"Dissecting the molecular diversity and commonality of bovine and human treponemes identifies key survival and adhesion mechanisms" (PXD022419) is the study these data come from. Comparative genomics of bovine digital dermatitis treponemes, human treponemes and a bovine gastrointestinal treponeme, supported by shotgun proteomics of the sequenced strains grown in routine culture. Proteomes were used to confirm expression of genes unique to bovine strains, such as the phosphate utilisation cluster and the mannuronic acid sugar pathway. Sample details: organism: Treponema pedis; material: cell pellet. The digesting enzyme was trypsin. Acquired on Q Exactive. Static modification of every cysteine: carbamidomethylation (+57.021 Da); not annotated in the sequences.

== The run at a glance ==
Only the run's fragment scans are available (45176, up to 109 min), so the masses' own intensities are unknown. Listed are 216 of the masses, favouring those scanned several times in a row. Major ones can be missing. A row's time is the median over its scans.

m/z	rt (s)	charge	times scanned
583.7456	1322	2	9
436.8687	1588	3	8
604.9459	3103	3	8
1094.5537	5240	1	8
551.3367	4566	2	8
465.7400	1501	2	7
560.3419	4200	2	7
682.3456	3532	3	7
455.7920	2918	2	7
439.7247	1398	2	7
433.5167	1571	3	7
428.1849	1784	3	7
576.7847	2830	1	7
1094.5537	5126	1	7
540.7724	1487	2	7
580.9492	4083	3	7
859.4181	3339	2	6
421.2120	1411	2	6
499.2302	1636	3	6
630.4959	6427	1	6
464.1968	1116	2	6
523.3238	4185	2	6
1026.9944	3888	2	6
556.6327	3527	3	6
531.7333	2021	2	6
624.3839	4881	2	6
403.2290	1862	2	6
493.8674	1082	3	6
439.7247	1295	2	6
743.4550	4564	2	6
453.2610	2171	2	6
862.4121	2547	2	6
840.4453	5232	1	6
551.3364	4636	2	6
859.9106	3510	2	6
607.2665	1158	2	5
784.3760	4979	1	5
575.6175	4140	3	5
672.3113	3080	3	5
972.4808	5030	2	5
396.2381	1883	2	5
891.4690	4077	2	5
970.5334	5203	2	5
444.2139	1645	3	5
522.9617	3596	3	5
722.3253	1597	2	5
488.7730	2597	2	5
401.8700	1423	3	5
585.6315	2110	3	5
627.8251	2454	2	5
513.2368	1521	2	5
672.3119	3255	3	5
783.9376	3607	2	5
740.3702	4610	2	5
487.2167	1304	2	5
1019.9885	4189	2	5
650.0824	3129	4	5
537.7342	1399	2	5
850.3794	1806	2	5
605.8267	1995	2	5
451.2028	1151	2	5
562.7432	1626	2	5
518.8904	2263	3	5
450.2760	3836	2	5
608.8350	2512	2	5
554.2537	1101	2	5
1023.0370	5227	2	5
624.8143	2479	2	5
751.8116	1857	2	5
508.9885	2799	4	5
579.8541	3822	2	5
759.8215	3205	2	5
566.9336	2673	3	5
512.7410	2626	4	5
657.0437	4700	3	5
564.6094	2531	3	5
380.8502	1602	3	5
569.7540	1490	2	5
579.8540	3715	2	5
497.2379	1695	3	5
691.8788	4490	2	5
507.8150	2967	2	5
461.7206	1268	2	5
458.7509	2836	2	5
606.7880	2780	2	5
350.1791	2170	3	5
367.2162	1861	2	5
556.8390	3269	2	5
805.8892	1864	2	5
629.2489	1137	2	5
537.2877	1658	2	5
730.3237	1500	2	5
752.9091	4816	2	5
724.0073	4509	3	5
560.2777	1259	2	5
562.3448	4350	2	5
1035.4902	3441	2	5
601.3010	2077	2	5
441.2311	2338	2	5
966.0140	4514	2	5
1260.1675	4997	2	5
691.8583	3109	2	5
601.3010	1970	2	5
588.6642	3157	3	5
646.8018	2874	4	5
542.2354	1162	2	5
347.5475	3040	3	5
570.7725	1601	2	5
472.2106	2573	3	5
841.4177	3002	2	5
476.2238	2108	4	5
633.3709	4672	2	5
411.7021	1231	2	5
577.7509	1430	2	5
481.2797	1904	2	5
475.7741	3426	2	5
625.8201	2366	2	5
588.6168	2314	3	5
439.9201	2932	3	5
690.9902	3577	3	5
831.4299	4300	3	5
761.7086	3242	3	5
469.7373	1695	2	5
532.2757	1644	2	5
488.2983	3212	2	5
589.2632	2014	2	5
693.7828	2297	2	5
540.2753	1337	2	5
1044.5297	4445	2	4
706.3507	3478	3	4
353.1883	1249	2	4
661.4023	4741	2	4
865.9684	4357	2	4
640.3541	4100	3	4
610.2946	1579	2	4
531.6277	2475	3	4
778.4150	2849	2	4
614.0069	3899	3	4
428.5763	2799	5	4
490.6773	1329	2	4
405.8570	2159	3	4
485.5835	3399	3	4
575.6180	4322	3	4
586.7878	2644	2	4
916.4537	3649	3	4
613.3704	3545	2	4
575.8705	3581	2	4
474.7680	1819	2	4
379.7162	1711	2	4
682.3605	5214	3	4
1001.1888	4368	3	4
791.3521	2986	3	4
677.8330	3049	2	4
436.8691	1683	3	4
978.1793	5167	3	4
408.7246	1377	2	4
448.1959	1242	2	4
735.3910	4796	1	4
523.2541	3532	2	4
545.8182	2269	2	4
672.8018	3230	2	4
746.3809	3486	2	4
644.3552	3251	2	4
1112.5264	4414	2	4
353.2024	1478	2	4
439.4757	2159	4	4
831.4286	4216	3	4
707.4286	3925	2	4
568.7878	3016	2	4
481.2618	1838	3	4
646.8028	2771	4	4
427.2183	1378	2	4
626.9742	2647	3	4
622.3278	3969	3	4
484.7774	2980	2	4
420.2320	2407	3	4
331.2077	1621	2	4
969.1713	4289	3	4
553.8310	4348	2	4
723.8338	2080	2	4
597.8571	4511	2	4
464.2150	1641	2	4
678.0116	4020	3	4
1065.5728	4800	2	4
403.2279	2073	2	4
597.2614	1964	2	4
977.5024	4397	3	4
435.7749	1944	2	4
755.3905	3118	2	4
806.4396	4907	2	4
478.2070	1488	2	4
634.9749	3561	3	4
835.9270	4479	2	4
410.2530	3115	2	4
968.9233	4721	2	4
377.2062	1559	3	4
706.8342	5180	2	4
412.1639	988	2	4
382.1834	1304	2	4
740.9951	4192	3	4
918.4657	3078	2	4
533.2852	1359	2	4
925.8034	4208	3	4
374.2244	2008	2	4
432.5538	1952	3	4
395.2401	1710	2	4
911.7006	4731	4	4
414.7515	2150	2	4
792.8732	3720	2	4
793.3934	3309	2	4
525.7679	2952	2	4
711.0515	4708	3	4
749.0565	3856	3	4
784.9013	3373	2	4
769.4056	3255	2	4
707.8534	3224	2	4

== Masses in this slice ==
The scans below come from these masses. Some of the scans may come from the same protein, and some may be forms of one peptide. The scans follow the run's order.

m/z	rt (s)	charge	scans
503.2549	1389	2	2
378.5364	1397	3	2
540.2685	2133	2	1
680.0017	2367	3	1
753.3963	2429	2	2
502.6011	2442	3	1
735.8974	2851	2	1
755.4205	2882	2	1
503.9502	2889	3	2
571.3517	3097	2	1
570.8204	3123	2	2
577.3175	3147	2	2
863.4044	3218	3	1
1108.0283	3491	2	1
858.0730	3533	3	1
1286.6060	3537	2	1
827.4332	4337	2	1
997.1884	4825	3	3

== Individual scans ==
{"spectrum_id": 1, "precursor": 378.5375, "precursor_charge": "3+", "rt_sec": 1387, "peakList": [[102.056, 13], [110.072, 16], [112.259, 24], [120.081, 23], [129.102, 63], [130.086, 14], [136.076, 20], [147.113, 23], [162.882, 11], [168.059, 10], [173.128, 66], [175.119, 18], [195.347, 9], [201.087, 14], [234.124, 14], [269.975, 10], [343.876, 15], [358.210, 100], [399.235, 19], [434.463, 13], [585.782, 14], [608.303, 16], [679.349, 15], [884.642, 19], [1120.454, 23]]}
Peptide call: KGTAPAAENFK
How sure: 0.90
Fragment ions: b4 at 358.210 | y1-18 at 129.102 | y1 at 147.113 | immonium F at 120.081 | y5 at 608.303 | y6 at 679.349 | y1-17 at 130.086 | immonium E at 102.056

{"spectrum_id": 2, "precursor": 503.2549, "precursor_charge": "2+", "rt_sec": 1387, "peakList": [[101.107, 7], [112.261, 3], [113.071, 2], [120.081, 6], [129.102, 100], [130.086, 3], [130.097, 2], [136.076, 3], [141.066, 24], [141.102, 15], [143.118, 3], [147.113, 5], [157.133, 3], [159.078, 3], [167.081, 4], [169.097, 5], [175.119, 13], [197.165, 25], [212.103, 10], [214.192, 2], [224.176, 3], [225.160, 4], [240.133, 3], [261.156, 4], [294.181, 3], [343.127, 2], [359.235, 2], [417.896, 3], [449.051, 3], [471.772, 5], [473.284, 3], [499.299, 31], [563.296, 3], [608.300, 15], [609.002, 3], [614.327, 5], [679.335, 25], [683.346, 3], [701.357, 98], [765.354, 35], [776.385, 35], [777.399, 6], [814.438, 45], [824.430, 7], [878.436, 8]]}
Relative to scan 1, the neutral mass is about 128.10 Da lighter. Shared peaks include scan 1's y1, y5 and y6.
Peptide call: GTAPAAENFK
How sure: 0.99
Fragment ions: y1-18 at 129.102 | y7 at 776.385 | y6 at 679.335 | b2-18 at 141.066 | y5 at 608.300 | b3-18 at 212.103 | immonium K at 101.107 | immonium F at 120.081 | y1 at 147.113 | y1-17 at 130.086 | y2 at 294.181 | internal APA at 240.133 | b2 at 159.078

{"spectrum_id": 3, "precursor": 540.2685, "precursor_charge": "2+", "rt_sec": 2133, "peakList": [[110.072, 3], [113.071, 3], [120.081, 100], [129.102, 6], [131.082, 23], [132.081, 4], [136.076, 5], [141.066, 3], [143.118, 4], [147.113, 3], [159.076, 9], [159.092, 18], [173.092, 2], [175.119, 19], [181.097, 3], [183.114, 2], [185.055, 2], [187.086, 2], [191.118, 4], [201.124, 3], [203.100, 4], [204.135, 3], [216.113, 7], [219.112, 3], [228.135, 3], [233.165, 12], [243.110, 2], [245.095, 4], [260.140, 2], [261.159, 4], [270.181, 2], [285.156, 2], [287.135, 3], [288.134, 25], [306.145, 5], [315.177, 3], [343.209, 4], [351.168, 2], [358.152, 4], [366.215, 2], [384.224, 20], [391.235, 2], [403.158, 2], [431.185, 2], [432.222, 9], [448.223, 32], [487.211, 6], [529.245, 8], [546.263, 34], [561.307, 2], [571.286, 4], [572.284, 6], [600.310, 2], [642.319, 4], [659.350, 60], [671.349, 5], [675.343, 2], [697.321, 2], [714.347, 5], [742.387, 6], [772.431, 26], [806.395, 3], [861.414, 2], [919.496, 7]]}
Peptide call: FAFNAGEPAR
How sure: 0.98
Fragment ions: immonium F at 120.081 | y1 at 175.119 | y7 at 714.347 | a2 at 191.118 | y3 at 343.209 | b2 at 219.112 | y8 at 861.414 | y6 at 600.310 | y7-17 at 697.321 | internal NAG at 243.110
Likely co-fragmented peptide: GTFIINGAER/2 at m/z 539.29, with b2 at 159.076 | b3 at 306.145 | y4 at 432.222 | y5 at 546.263 | y6 at 659.350 | y7 at 772.431 | y8 at 919.496

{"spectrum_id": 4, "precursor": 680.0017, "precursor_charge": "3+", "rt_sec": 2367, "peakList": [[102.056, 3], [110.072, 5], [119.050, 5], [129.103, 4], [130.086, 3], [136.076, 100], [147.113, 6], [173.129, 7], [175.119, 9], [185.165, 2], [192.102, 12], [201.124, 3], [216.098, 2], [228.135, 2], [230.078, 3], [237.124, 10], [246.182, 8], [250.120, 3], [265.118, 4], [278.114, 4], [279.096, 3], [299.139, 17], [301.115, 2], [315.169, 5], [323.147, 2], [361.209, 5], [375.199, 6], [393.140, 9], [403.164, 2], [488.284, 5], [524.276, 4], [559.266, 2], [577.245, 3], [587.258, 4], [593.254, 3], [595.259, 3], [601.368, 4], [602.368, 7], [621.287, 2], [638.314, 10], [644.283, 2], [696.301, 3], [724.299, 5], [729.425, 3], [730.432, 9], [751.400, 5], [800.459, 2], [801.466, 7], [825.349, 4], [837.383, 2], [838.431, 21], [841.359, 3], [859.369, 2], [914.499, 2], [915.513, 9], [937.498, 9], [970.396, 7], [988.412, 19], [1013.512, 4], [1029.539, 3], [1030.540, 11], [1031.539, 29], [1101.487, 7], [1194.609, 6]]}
Peptide call: YTGGAHGNTELVSINYDVK
How sure: 0.99
Fragment ions: immonium Y at 136.076 | y7 at 838.431 | b10 at 988.412 | a2 at 237.124 | y5 at 638.314 | internal NYD at 393.140 | y8 at 937.498 | y2 at 246.182 | b11 at 1101.487 | internal SI-28 at 173.129 | b10-18 at 970.396 | y1 at 147.113 | immonium H at 110.072 | y3 at 361.209 | y6 at 751.400 | internal SIN at 315.169 | internal NY at 278.114 | y1-18 at 129.103 | y4 at 524.276 | b2 at 265.118 | b6 at 587.258 | immonium E at 102.056 | internal SI at 201.124 | internal YD at 279.096 | y1-17 at 130.086 | b9-18 at 841.359 | internal NY-28 at 250.120 | internal NT at 216.098 | b9 at 859.369 | a6 at 559.266 | internal IN at 228.135 | b7 at 644.283 | internal GGAH at 323.147 | y5-17 at 621.287

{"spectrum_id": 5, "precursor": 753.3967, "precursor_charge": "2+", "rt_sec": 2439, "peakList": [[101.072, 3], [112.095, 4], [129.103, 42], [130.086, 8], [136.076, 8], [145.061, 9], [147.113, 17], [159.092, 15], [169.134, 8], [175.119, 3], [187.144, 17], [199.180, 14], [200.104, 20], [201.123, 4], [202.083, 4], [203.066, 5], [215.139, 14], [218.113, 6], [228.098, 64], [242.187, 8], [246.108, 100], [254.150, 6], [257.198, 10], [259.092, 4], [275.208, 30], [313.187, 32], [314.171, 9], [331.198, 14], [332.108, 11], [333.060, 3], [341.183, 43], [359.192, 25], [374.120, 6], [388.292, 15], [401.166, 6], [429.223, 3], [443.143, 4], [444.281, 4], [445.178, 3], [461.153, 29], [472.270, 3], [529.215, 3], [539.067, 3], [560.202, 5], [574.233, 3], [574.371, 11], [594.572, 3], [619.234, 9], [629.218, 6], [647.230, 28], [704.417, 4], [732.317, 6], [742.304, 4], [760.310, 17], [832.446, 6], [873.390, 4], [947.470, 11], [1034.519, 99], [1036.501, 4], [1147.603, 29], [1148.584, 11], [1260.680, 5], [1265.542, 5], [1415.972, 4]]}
Peptide call: SGTLISDEEWIKK
How sure: 0.99
Fragment ions: b3 at 246.108 | y8 at 1034.519 | b3-18 at 228.098 | b4-18 at 341.183 | y1-18 at 129.103 | y2 at 275.208 | y9 at 1147.603 | internal SDEE at 461.153 | b4 at 359.192 | y1 at 147.113 | internal TL-28 at 187.144 | y3 at 388.292 | immonium W at 159.092 | a4 at 331.198 | internal TL at 215.139 | internal SDE at 332.108 | y4 at 574.371 | y7 at 947.470 | y2-18 at 257.198 | b2 at 145.061 | internal IK at 242.187 | y1-17 at 130.086 | y6 at 832.446 | a3 at 218.113 | internal DEE at 374.120 | y10 at 1260.680 | internal SD at 203.066 | internal DEEW at 560.202 | internal EE at 259.092 | a5 at 444.281 | internal IS at 201.123 | b5 at 472.270

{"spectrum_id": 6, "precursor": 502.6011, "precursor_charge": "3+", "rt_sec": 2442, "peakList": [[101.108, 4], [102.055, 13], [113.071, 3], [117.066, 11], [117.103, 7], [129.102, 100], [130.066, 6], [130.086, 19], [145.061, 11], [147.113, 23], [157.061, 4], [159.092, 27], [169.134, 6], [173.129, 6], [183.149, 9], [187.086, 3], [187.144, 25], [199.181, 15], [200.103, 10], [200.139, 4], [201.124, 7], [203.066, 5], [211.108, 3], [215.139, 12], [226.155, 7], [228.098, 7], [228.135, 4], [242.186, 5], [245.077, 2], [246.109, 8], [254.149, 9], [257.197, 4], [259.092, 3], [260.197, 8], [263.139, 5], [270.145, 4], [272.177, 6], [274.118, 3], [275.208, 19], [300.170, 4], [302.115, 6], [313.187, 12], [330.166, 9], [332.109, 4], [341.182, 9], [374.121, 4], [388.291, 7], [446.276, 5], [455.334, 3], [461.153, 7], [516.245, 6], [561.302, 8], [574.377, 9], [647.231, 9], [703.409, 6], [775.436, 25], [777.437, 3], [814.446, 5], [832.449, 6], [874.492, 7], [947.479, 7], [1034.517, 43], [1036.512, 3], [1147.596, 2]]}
The same neutral mass as scan 5, in a different charge state and at about the same time. Recurring here: that scan's y1, y2, y3, y4, y6, y7, y8 and y9.
Peptide call: SGTLISDEEWIKK
How sure: 0.99
Fragment ions: y1-18 at 129.102 | y8 at 1034.517 | immonium W at 159.092 | y1 at 147.113 | y1-17 at 130.086 | y2 at 275.208 | immonium E at 102.055 | a2 at 117.066 | b2 at 145.061 | b4-18 at 341.182 | y4 at 574.377 | b3 at 246.109 | y3 at 388.291 | b3-18 at 228.098 | y7 at 947.479 | internal SDEE at 461.153 | y6 at 832.449 | y5 at 703.409 | y6-18 at 814.446 | y2-18 at 257.197 | internal SDE at 332.109 | immonium K at 101.108 | internal DEE at 374.121 | y9 at 1147.596

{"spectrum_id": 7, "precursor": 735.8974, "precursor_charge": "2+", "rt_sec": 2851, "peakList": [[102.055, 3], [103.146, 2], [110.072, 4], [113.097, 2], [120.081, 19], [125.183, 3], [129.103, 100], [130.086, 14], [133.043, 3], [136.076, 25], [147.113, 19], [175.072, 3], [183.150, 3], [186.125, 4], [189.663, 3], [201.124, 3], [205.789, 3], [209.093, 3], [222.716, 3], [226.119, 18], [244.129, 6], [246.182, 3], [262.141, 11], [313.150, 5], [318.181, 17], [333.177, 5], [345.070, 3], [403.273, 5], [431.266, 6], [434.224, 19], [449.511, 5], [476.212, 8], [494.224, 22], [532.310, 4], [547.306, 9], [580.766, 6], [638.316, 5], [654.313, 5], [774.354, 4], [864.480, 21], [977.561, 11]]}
Peptide call: SDKYIGFIITADK
How sure: 0.99
Fragment ions: y1-18 at 129.103 | immonium Y at 136.076 | b4 at 494.224 | y8 at 864.480 | y4 at 434.224 | immonium F at 120.081 | y1 at 147.113 | internal IGF at 318.181 | y1-17 at 130.086 | y2 at 262.141 | y9 at 977.561 | y5 at 547.306 | b4-18 at 476.212 | internal IGFI at 431.266 | y2-18 at 244.129 | b3-18 at 313.150 | y3 at 333.177 | a2 at 175.072

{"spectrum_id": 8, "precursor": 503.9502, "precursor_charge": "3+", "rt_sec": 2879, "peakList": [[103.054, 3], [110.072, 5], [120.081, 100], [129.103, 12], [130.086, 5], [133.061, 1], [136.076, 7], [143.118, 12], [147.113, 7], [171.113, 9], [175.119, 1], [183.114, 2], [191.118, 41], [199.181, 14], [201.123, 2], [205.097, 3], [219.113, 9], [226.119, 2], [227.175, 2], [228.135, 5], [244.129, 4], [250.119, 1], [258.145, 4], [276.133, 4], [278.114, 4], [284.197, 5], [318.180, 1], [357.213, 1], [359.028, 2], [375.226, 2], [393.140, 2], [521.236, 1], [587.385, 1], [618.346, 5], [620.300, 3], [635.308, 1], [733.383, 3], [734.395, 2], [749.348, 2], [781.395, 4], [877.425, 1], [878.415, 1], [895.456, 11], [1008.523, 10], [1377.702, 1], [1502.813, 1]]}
Peptide call: AFGLIINYDKVEK
How sure: 0.99
Fragment ions: immonium F at 120.081 | a2 at 191.118 | internal LI-28 at 199.181 | internal GL-28 at 143.118 | y1-18 at 129.103 | y7 at 895.456 | y8 at 1008.523 | b2 at 219.113 | internal GL at 171.113 | immonium Y at 136.076 | y1 at 147.113 | internal IN at 228.135 | y5 at 618.346 | internal GLI at 284.197 | y1-17 at 130.086 | b3 at 276.133 | y2-18 at 258.145 | internal DK at 244.129 | internal NY at 278.114 | y6 at 781.395 | internal FG at 205.097 | y3 at 375.226 | internal NYD at 393.140 | internal LI at 227.175 | y7-17 at 878.415 | y3-18 at 357.213 | internal FGL at 318.180 | internal NY-28 at 250.119 | internal NYDK at 521.236 | y7-18 at 877.425

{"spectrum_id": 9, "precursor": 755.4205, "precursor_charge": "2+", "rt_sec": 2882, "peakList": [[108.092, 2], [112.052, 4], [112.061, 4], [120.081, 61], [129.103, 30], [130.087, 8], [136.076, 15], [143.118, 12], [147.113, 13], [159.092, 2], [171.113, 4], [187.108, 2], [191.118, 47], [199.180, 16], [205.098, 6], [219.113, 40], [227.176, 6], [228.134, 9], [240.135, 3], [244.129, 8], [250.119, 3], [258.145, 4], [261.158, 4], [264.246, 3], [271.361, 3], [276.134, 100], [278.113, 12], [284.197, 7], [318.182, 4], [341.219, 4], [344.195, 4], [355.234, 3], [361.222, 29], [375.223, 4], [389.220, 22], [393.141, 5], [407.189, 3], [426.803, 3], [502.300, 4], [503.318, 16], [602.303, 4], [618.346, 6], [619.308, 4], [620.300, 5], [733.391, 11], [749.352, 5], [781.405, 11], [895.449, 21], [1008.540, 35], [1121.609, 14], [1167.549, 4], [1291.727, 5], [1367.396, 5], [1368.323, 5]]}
The same neutral mass as scan 8, at another charge and at about the same time. Shared peaks include that scan's b2, b3, y1, y3, y5, y6, y7 and y8.
Peptide call: AFGLIINYDKVEK
How sure: 0.99
Fragment ions: b3 at 276.134 | immonium F at 120.081 | a2 at 191.118 | b2 at 219.113 | y8 at 1008.540 | y1-18 at 129.103 | a4 at 361.222 | b4 at 389.220 | y7 at 895.449 | internal LI-28 at 199.180 | y4 at 503.318 | immonium Y at 136.076 | y9 at 1121.609 | y1 at 147.113 | internal GL-28 at 143.118 | internal NY at 278.113 | y6 at 781.405 | internal IN at 228.134 | internal DK at 244.129 | y1-17 at 130.087 | internal GLI at 284.197 | internal FG at 205.098 | y5 at 618.346 | internal LI at 227.176 | y11 at 1291.727 | internal NYD at 393.141 | internal GL at 171.113 | y3 at 375.223 | internal FGL at 318.182 | y2-18 at 258.145 | b5 at 502.300 | internal IIN at 341.219 | internal NY-28 at 250.119 | internal YDK at 407.189

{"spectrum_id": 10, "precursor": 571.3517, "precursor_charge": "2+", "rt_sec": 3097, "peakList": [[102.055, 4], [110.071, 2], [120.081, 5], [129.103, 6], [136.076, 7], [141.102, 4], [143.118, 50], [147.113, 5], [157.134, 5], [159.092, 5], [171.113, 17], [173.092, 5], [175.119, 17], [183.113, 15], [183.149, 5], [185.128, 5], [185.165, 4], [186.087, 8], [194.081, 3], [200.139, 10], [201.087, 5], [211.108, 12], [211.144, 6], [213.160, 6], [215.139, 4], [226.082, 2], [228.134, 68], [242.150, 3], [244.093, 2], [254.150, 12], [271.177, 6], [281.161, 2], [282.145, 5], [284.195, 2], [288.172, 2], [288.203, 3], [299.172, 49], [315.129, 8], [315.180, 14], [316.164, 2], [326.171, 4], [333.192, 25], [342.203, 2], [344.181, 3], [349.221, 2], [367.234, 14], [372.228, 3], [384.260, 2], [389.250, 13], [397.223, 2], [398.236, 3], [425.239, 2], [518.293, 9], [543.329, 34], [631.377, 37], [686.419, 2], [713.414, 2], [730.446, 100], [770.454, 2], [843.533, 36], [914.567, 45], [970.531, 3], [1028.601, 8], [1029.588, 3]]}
Peptide call: LNAIVLETLR
How sure: 0.99
Fragment ions: y6 at 730.446 | b2 at 228.134 | b3 at 299.172 | y8 at 914.567 | y5 at 631.377 | y7 at 843.533 | y1 at 175.119 | y3 at 389.250 | b2-17 at 211.108 | a2 at 200.139 | y4 at 518.293 | y9 at 1028.601 | internal NA at 186.087 | a3 at 271.177 | internal IV at 213.160 | b3-17 at 282.145 | internal AI-28 at 157.134 | internal AI at 185.128 | internal IV-28 at 185.165 | internal LET-18 at 326.171 | internal TL at 215.139 | immonium E at 102.055 | y3-17 at 372.228 | y2 at 288.203 | internal LET at 344.181 | b3-18 at 281.161 | internal AIV at 284.195 | internal VLE at 342.203 | y6-17 at 713.414
Likely co-fragmented peptide: GIAENIPIWK/2 at m/z 570.83, with y1 at 147.113 | b2 at 171.113 | b3 at 242.150 | y2 at 333.192 | y4 at 543.329 | y6 at 770.454 | y8 at 970.531

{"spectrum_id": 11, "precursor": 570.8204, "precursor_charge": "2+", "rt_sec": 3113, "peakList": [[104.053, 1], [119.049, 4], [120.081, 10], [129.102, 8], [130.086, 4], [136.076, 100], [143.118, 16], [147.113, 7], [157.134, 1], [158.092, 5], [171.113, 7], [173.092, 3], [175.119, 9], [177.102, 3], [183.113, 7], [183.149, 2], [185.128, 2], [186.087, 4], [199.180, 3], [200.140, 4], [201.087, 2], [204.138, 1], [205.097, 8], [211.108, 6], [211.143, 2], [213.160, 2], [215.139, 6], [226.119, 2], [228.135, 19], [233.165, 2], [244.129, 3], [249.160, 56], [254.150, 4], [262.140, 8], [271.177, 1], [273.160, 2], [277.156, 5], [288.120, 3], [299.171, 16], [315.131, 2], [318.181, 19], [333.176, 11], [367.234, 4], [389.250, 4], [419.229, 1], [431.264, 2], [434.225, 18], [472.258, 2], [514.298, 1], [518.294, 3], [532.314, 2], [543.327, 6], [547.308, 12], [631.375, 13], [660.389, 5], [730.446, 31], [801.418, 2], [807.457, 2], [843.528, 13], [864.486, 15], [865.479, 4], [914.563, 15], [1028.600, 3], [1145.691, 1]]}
Relative to scan 7, the neutral mass is about 330.15 Da lighter. Shared peaks include scan 7's y1, y2, y3, y4, y5 and y8.
Peptide call: YIGFIITADK
How sure: 0.99
Fragment ions: immonium Y at 136.076 | a2 at 249.160 | internal IGF at 318.181 | y4 at 434.225 | internal IG-28 at 143.118 | y8 at 864.486 | y5 at 547.308 | y3 at 333.176 | immonium F at 120.081 | y2 at 262.140 | internal GF at 205.097 | y1-18 at 129.102 | y1 at 147.113 | internal IG at 171.113 | internal IT at 215.139 | b2 at 277.156 | y6 at 660.389 | y1-17 at 130.086 | internal TAD at 288.120 | internal TA at 173.092 | internal GF-28 at 177.102 | y2-18 at 244.129 | internal IGFI at 431.264 | y7 at 807.457
Likely co-fragmented peptide: LNAIVLETLR/2 at m/z 571.35, with y1 at 175.119 | b2 at 228.135 | b3 at 299.171 | y3 at 389.250 | y4 at 518.294 | y5 at 631.375 | y6 at 730.446 | y7 at 843.528 | y8 at 914.563

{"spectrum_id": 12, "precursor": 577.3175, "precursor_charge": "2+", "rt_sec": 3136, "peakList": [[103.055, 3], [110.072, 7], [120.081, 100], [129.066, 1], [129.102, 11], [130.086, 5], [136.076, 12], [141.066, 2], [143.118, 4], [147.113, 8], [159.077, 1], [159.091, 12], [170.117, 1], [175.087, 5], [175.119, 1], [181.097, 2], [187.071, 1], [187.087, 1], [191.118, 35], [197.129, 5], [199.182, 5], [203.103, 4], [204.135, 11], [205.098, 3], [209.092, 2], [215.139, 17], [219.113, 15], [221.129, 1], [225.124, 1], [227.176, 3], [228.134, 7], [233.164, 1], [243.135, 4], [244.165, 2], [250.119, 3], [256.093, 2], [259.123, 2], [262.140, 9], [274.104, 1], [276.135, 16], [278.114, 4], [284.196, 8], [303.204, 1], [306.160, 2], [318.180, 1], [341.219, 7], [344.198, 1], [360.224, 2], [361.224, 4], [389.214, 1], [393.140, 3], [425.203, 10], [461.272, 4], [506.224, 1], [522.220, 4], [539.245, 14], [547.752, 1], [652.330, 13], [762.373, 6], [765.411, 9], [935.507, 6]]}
Against scan 9, this peptide measures about 356.21 Da lighter. Shared peaks include scan 9's b2, b3, b4 and y1. Moved by the same mass: that scan's y5 to 262.140 (y2 here), y6 to 425.203 (y3 here), y7 to 539.245 (y4 here), y8 to 652.330 (y5 here), y9 to 765.411 (y6 here).
Peptide call: AFGLIINYDK
How sure: 0.99
Fragment ions: immonium F at 120.081 | a2 at 191.118 | b3 at 276.135 | b2 at 219.113 | y4 at 539.245 | y5 at 652.330 | immonium Y at 136.076 | y1-18 at 129.102 | y3 at 425.203 | y2 at 262.140 | y6 at 765.411 | y1 at 147.113 | internal GLI at 284.196 | internal IIN at 341.219 | internal IN at 228.134 | y1-17 at 130.086 | internal LI-28 at 199.182 | y4-17 at 522.220 | internal NY at 278.114 | a4 at 361.224 | internal FG at 205.098 | internal NYD at 393.140 | internal NY-28 at 250.119 | internal LI at 227.176 | internal FGL at 318.180 | b4 at 389.214 | internal INYD at 506.224
Likely co-fragmented peptide: ELFWDTGVGK/2 at m/z 576.29, with y2 at 204.135 | b2 at 243.135 | y3 at 303.204 | y4 at 360.224 | y5 at 461.272 | y7 at 762.373

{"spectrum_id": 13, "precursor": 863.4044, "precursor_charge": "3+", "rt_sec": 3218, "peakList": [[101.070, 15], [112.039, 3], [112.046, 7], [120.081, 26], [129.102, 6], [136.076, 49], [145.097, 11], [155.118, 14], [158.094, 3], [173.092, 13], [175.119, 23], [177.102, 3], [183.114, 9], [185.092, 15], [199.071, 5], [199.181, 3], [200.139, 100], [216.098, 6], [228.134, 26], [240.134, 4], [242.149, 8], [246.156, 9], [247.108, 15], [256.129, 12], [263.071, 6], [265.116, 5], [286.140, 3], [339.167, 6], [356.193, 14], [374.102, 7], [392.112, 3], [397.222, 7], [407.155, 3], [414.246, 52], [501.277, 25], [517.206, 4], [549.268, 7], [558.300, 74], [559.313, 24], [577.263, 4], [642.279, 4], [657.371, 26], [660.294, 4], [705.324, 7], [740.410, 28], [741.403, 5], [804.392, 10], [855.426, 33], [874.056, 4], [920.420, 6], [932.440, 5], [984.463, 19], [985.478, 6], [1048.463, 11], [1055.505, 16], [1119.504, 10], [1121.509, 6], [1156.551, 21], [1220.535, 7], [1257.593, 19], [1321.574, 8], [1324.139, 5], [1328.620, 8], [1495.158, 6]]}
Peptide call: NIQSGFDGIYTATTAEDM(+15.99)VGSPAAR
How sure: 0.99
Fragment ions: a2 at 200.139 | y6 at 558.300 | y4 at 414.246 | immonium Y at 136.076 | y9-64 at 855.426 | immonium F at 120.081 | y7 at 657.371 | b2 at 228.134 | y5 at 501.277 | y1 at 175.119 | y12-64 at 1156.551 | y11-64 at 1055.505 | immonium Q at 101.070 | internal SP at 185.092 | internal YT-18 at 247.108 | b3 at 356.193 | internal TA at 173.092 | internal SPA at 256.129 | internal TA-28 at 145.097 | y10 at 1048.463 | y8 at 804.392 | y11 at 1119.504 | y2 at 246.156 | internal IQ at 242.149 | y4-17 at 397.222 | internal EDM(+15.99)-18 at 374.102 | internal QS at 216.098 | b3-17 at 339.167 | internal DM(+15.99) at 263.071 | internal YT at 265.116 | b9 at 932.440 | internal PAA at 240.134 | internal EDM(+15.99) at 392.112 | y1-17 at 158.094 | internal SGFD at 407.155 | internal DGI at 286.140

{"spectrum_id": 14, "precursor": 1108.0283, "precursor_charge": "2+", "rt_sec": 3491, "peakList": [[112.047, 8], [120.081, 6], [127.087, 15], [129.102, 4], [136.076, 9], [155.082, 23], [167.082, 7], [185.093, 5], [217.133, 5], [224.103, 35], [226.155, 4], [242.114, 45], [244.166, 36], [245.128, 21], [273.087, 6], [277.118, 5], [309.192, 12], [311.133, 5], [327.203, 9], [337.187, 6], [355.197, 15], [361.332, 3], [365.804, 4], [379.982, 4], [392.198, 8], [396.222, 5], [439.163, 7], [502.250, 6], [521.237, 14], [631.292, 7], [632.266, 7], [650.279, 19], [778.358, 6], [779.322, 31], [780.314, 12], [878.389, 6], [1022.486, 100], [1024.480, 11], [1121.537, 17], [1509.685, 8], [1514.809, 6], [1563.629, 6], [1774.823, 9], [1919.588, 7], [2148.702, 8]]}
Peptide call: none found

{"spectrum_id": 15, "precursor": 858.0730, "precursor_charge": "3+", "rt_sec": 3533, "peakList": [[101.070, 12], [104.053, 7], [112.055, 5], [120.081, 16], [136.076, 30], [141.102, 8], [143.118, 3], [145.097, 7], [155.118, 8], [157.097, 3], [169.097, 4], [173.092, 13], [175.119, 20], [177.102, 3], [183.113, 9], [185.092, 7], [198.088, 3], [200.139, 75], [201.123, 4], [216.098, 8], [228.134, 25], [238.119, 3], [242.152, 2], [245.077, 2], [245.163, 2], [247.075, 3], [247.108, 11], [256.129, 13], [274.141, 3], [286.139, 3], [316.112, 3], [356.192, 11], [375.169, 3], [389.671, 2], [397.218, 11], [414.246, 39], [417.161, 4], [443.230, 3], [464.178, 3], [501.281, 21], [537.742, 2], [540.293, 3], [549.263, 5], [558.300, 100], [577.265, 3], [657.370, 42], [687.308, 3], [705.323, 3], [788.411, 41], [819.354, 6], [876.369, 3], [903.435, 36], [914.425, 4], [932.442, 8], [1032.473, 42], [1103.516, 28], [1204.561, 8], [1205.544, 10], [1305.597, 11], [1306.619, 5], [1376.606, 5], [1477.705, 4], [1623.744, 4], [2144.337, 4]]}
Against scan 13, this peptide measures about 15.99 Da lighter. The peaks in common include scan 13's b2, b3, b9, y1, y4, y5, y6 and y7. Shifted by that mass: scan 13's y8 to 788.411, y10 to 1032.473, y11 to 1103.516.
Peptide call: NIQSGFDGIYTATTAEDMVGSPAAR
How sure: 0.99
Fragment ions: y6 at 558.300 | a2 at 200.139 | y7 at 657.370 | y10 at 1032.473 | y8 at 788.411 | y4 at 414.246 | y9 at 903.435 | immonium Y at 136.076 | y11 at 1103.516 | b2 at 228.134 | y5 at 501.281 | y1 at 175.119 | immonium F at 120.081 | internal TA at 173.092 | internal SPA at 256.129 | immonium Q at 101.070 | b3 at 356.192 | y4-17 at 397.218 | y13 at 1305.597 | b9 at 932.442 | internal QS at 216.098 | y12 at 1204.561 | internal PA-28 at 141.102 | internal SP at 185.092 | immonium M at 104.053 | internal TA-28 at 145.097 | b8 at 819.354 | b9-18 at 914.425 | internal TAED at 417.161 | internal PA at 169.097 | y15 at 1477.705 | y16-17 at 1623.744 | internal TAT at 274.141 | internal SPA-18 at 238.119 | internal DGI at 286.139 | y6-18 at 540.293 | internal AED at 316.112 | internal MVGS at 375.169 | internal QS-18 at 198.088 | internal VG at 157.097 | internal DM at 247.075 | b4 at 443.230 | internal ED at 245.077 | internal IQ at 242.152

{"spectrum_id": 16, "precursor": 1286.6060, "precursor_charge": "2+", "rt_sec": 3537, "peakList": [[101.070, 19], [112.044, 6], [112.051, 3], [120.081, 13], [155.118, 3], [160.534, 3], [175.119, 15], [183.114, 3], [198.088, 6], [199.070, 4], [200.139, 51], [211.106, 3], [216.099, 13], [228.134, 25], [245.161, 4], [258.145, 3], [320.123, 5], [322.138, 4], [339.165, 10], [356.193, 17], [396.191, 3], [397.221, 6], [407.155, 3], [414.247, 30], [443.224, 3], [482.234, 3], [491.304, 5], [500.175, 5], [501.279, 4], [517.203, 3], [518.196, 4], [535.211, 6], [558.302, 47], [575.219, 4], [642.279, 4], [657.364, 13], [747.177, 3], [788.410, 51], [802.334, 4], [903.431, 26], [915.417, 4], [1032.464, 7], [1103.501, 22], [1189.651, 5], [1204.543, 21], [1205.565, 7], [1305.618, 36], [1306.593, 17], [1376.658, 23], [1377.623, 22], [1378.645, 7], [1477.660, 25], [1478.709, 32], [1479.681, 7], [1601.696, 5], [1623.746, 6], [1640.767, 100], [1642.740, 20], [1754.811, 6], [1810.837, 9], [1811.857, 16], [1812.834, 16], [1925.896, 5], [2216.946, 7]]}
Same neutral mass as scan 15, at another charge and at about the same time. Shared peaks include that scan's y6, y7, y8, y9, y10, y11, y12 and y13.
Peptide call: NIQSGFDGIYTATTAEDMVGSPAAR
How sure: 0.99
Fragment ions: y16 at 1640.767 | y8 at 788.410 | a2 at 200.139 | y6 at 558.302 | y13 at 1305.618 | y4 at 414.247 | y9 at 903.431 | b2 at 228.134 | y14 at 1376.658 | y11 at 1103.501 | y12 at 1204.543 | immonium Q at 101.070 | b3 at 356.193 | y1 at 175.119 | internal QS at 216.099 | immonium F at 120.081 | y7 at 657.364 | b3-17 at 339.165 | y18 at 1810.837 | y10 at 1032.464 | y16-17 at 1623.746 | internal QS-18 at 198.088 | y4-17 at 397.221 | y19 at 1925.896 | internal GFD at 320.123 | b8-17 at 802.334 | b9-17 at 915.417 | y5 at 501.279 | b5-18 at 482.234 | b4 at 443.224 | internal SGFD at 407.155 | b2-17 at 211.106

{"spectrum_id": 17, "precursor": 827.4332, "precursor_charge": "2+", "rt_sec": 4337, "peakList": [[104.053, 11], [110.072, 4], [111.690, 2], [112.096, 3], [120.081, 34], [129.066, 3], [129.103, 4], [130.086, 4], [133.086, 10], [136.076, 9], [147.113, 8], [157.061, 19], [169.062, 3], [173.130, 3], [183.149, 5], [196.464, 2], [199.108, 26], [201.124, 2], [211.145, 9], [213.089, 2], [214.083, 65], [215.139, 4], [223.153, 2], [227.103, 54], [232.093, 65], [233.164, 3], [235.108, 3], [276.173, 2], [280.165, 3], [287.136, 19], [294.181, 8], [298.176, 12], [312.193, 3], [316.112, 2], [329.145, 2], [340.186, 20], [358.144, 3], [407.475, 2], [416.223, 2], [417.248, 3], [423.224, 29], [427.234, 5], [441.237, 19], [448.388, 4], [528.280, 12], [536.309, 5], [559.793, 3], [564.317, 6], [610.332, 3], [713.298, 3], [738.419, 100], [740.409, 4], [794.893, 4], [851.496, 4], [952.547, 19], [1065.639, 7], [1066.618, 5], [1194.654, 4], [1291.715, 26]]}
Peptide call: SSGMPEITIPLSFFK
How sure: 0.99
Fragment ions: y6 at 738.419 | b3 at 232.093 | b3-18 at 214.083 | internal PE at 227.103 | immonium F at 120.081 | y11 at 1291.715 | internal PE-28 at 199.108 | internal PEI at 340.186 | internal PEIT at 441.237 | y8 at 952.547 | b2-18 at 157.061 | internal PLS at 298.176 | y4 at 528.280 | immonium M at 104.053 | internal IP at 211.145 | y1 at 147.113 | y2 at 294.181 | y9 at 1065.639 | internal IP-28 at 183.149 | y13(2+) at 740.409 | y1-18 at 129.103 | y10 at 1194.654 | y7 at 851.496 | y1-17 at 130.086 | internal IT at 215.139 | internal MPE at 358.144 | internal PLS-18 at 280.165 | internal LS-28 at 173.130 | internal SF at 235.108 | y7-18(2+) at 417.248 | internal TIP at 312.193 | y2-18 at 276.173 | internal LS at 201.124

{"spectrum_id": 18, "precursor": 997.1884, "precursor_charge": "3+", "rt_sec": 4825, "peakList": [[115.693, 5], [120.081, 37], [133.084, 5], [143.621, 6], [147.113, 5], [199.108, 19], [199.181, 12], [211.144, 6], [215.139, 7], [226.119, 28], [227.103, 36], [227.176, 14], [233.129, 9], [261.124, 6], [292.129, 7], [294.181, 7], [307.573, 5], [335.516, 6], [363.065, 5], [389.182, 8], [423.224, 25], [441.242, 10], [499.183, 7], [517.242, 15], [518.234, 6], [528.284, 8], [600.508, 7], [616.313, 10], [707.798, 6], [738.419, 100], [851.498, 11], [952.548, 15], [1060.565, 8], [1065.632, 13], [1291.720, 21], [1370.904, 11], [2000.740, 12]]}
Relative to scan 17, this peptide measures about 1335.69 Da heavier. Recurring here: that scan's y1, y2, y4, y6, y7, y8, y9 and y11.
Peptide call: IIFPQYQVAPYSSGM(+15.99)PEITIPLSFFK
How sure: 0.90
Fragment ions: y6 at 738.419 | immonium F at 120.081 | internal PE at 227.103 | internal PQ at 226.119 | y11 at 1291.720 | internal PE-28 at 199.108 | y8 at 952.548 | internal PQYQ at 517.242 | b2 at 227.176 | y9 at 1065.632 | a2 at 199.181 | y7 at 851.498 | y3 at 441.242 | internal PY-28 at 233.129 | y4 at 528.284 | b9 at 1060.565 | internal PQY at 389.182 | y2 at 294.181 | internal IT at 215.139 | internal QY at 292.129 | internal PY at 261.124 | internal IP at 211.144 | y1 at 147.113

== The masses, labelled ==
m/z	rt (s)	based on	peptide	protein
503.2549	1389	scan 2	GTAPAAENFK	Endo-1,4-beta-xylanase (S5ZKA9)
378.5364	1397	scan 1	KGTAPAAENFK	Endo-1,4-beta-xylanase (S5ZKA9)
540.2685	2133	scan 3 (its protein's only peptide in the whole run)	FAFNAGEPAR	Uncharacterized protein (S5ZVH6) (rests on one peptide)
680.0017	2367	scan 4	YTGGAHGNTELVSINYDVK	Endo-1,4-beta-xylanase (S5ZKA9)
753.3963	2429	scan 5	SGTLISDEEWIKK	Endo-1,4-beta-xylanase (S5ZKA9)
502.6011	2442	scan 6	SGTLISDEEWIKK	Endo-1,4-beta-xylanase (S5ZKA9)
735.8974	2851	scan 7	SDKYIGFIITADK	Endo-1,4-beta-xylanase (S5ZKA9)
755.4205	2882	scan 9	AFGLIINYDKVEK	Endo-1,4-beta-xylanase (S5ZKA9)
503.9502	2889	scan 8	AFGLIINYDKVEK	Endo-1,4-beta-xylanase (S5ZKA9)
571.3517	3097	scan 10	LNAIVLETLR	Endo-1,4-beta-xylanase (S5ZKA9)
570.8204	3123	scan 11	YIGFIITADK	Endo-1,4-beta-xylanase (S5ZKA9)
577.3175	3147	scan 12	AFGLIINYDK	Endo-1,4-beta-xylanase (S5ZKA9)
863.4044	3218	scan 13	NIQSGFDGIYTATTAEDM(+15.99)VGSPAAR	Endo-1,4-beta-xylanase (S5ZKA9)
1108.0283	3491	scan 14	not assigned	-
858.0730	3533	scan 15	NIQSGFDGIYTATTAEDMVGSPAAR	Endo-1,4-beta-xylanase (S5ZKA9)
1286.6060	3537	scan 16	NIQSGFDGIYTATTAEDMVGSPAAR	Endo-1,4-beta-xylanase (S5ZKA9)
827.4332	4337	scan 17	SSGMPEITIPLSFFK	Endo-1,4-beta-xylanase (S5ZKA9)
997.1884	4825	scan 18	IIFPQYQVAPYSSGM(+15.99)PEITIPLSFFK	Endo-1,4-beta-xylanase (S5ZKA9)

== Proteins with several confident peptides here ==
- Scans 1, 2, 4, 5, 6, 7, 8, 9, 10, 11, 12, 13, 15, 16, 17 and 18: 12 peptides of Endo-1,4-beta-xylanase (TPE_0521, S5ZKA9, Treponema pedis). These scans cover residues 58-137, 173-195 and 206-231 of its 231 residues.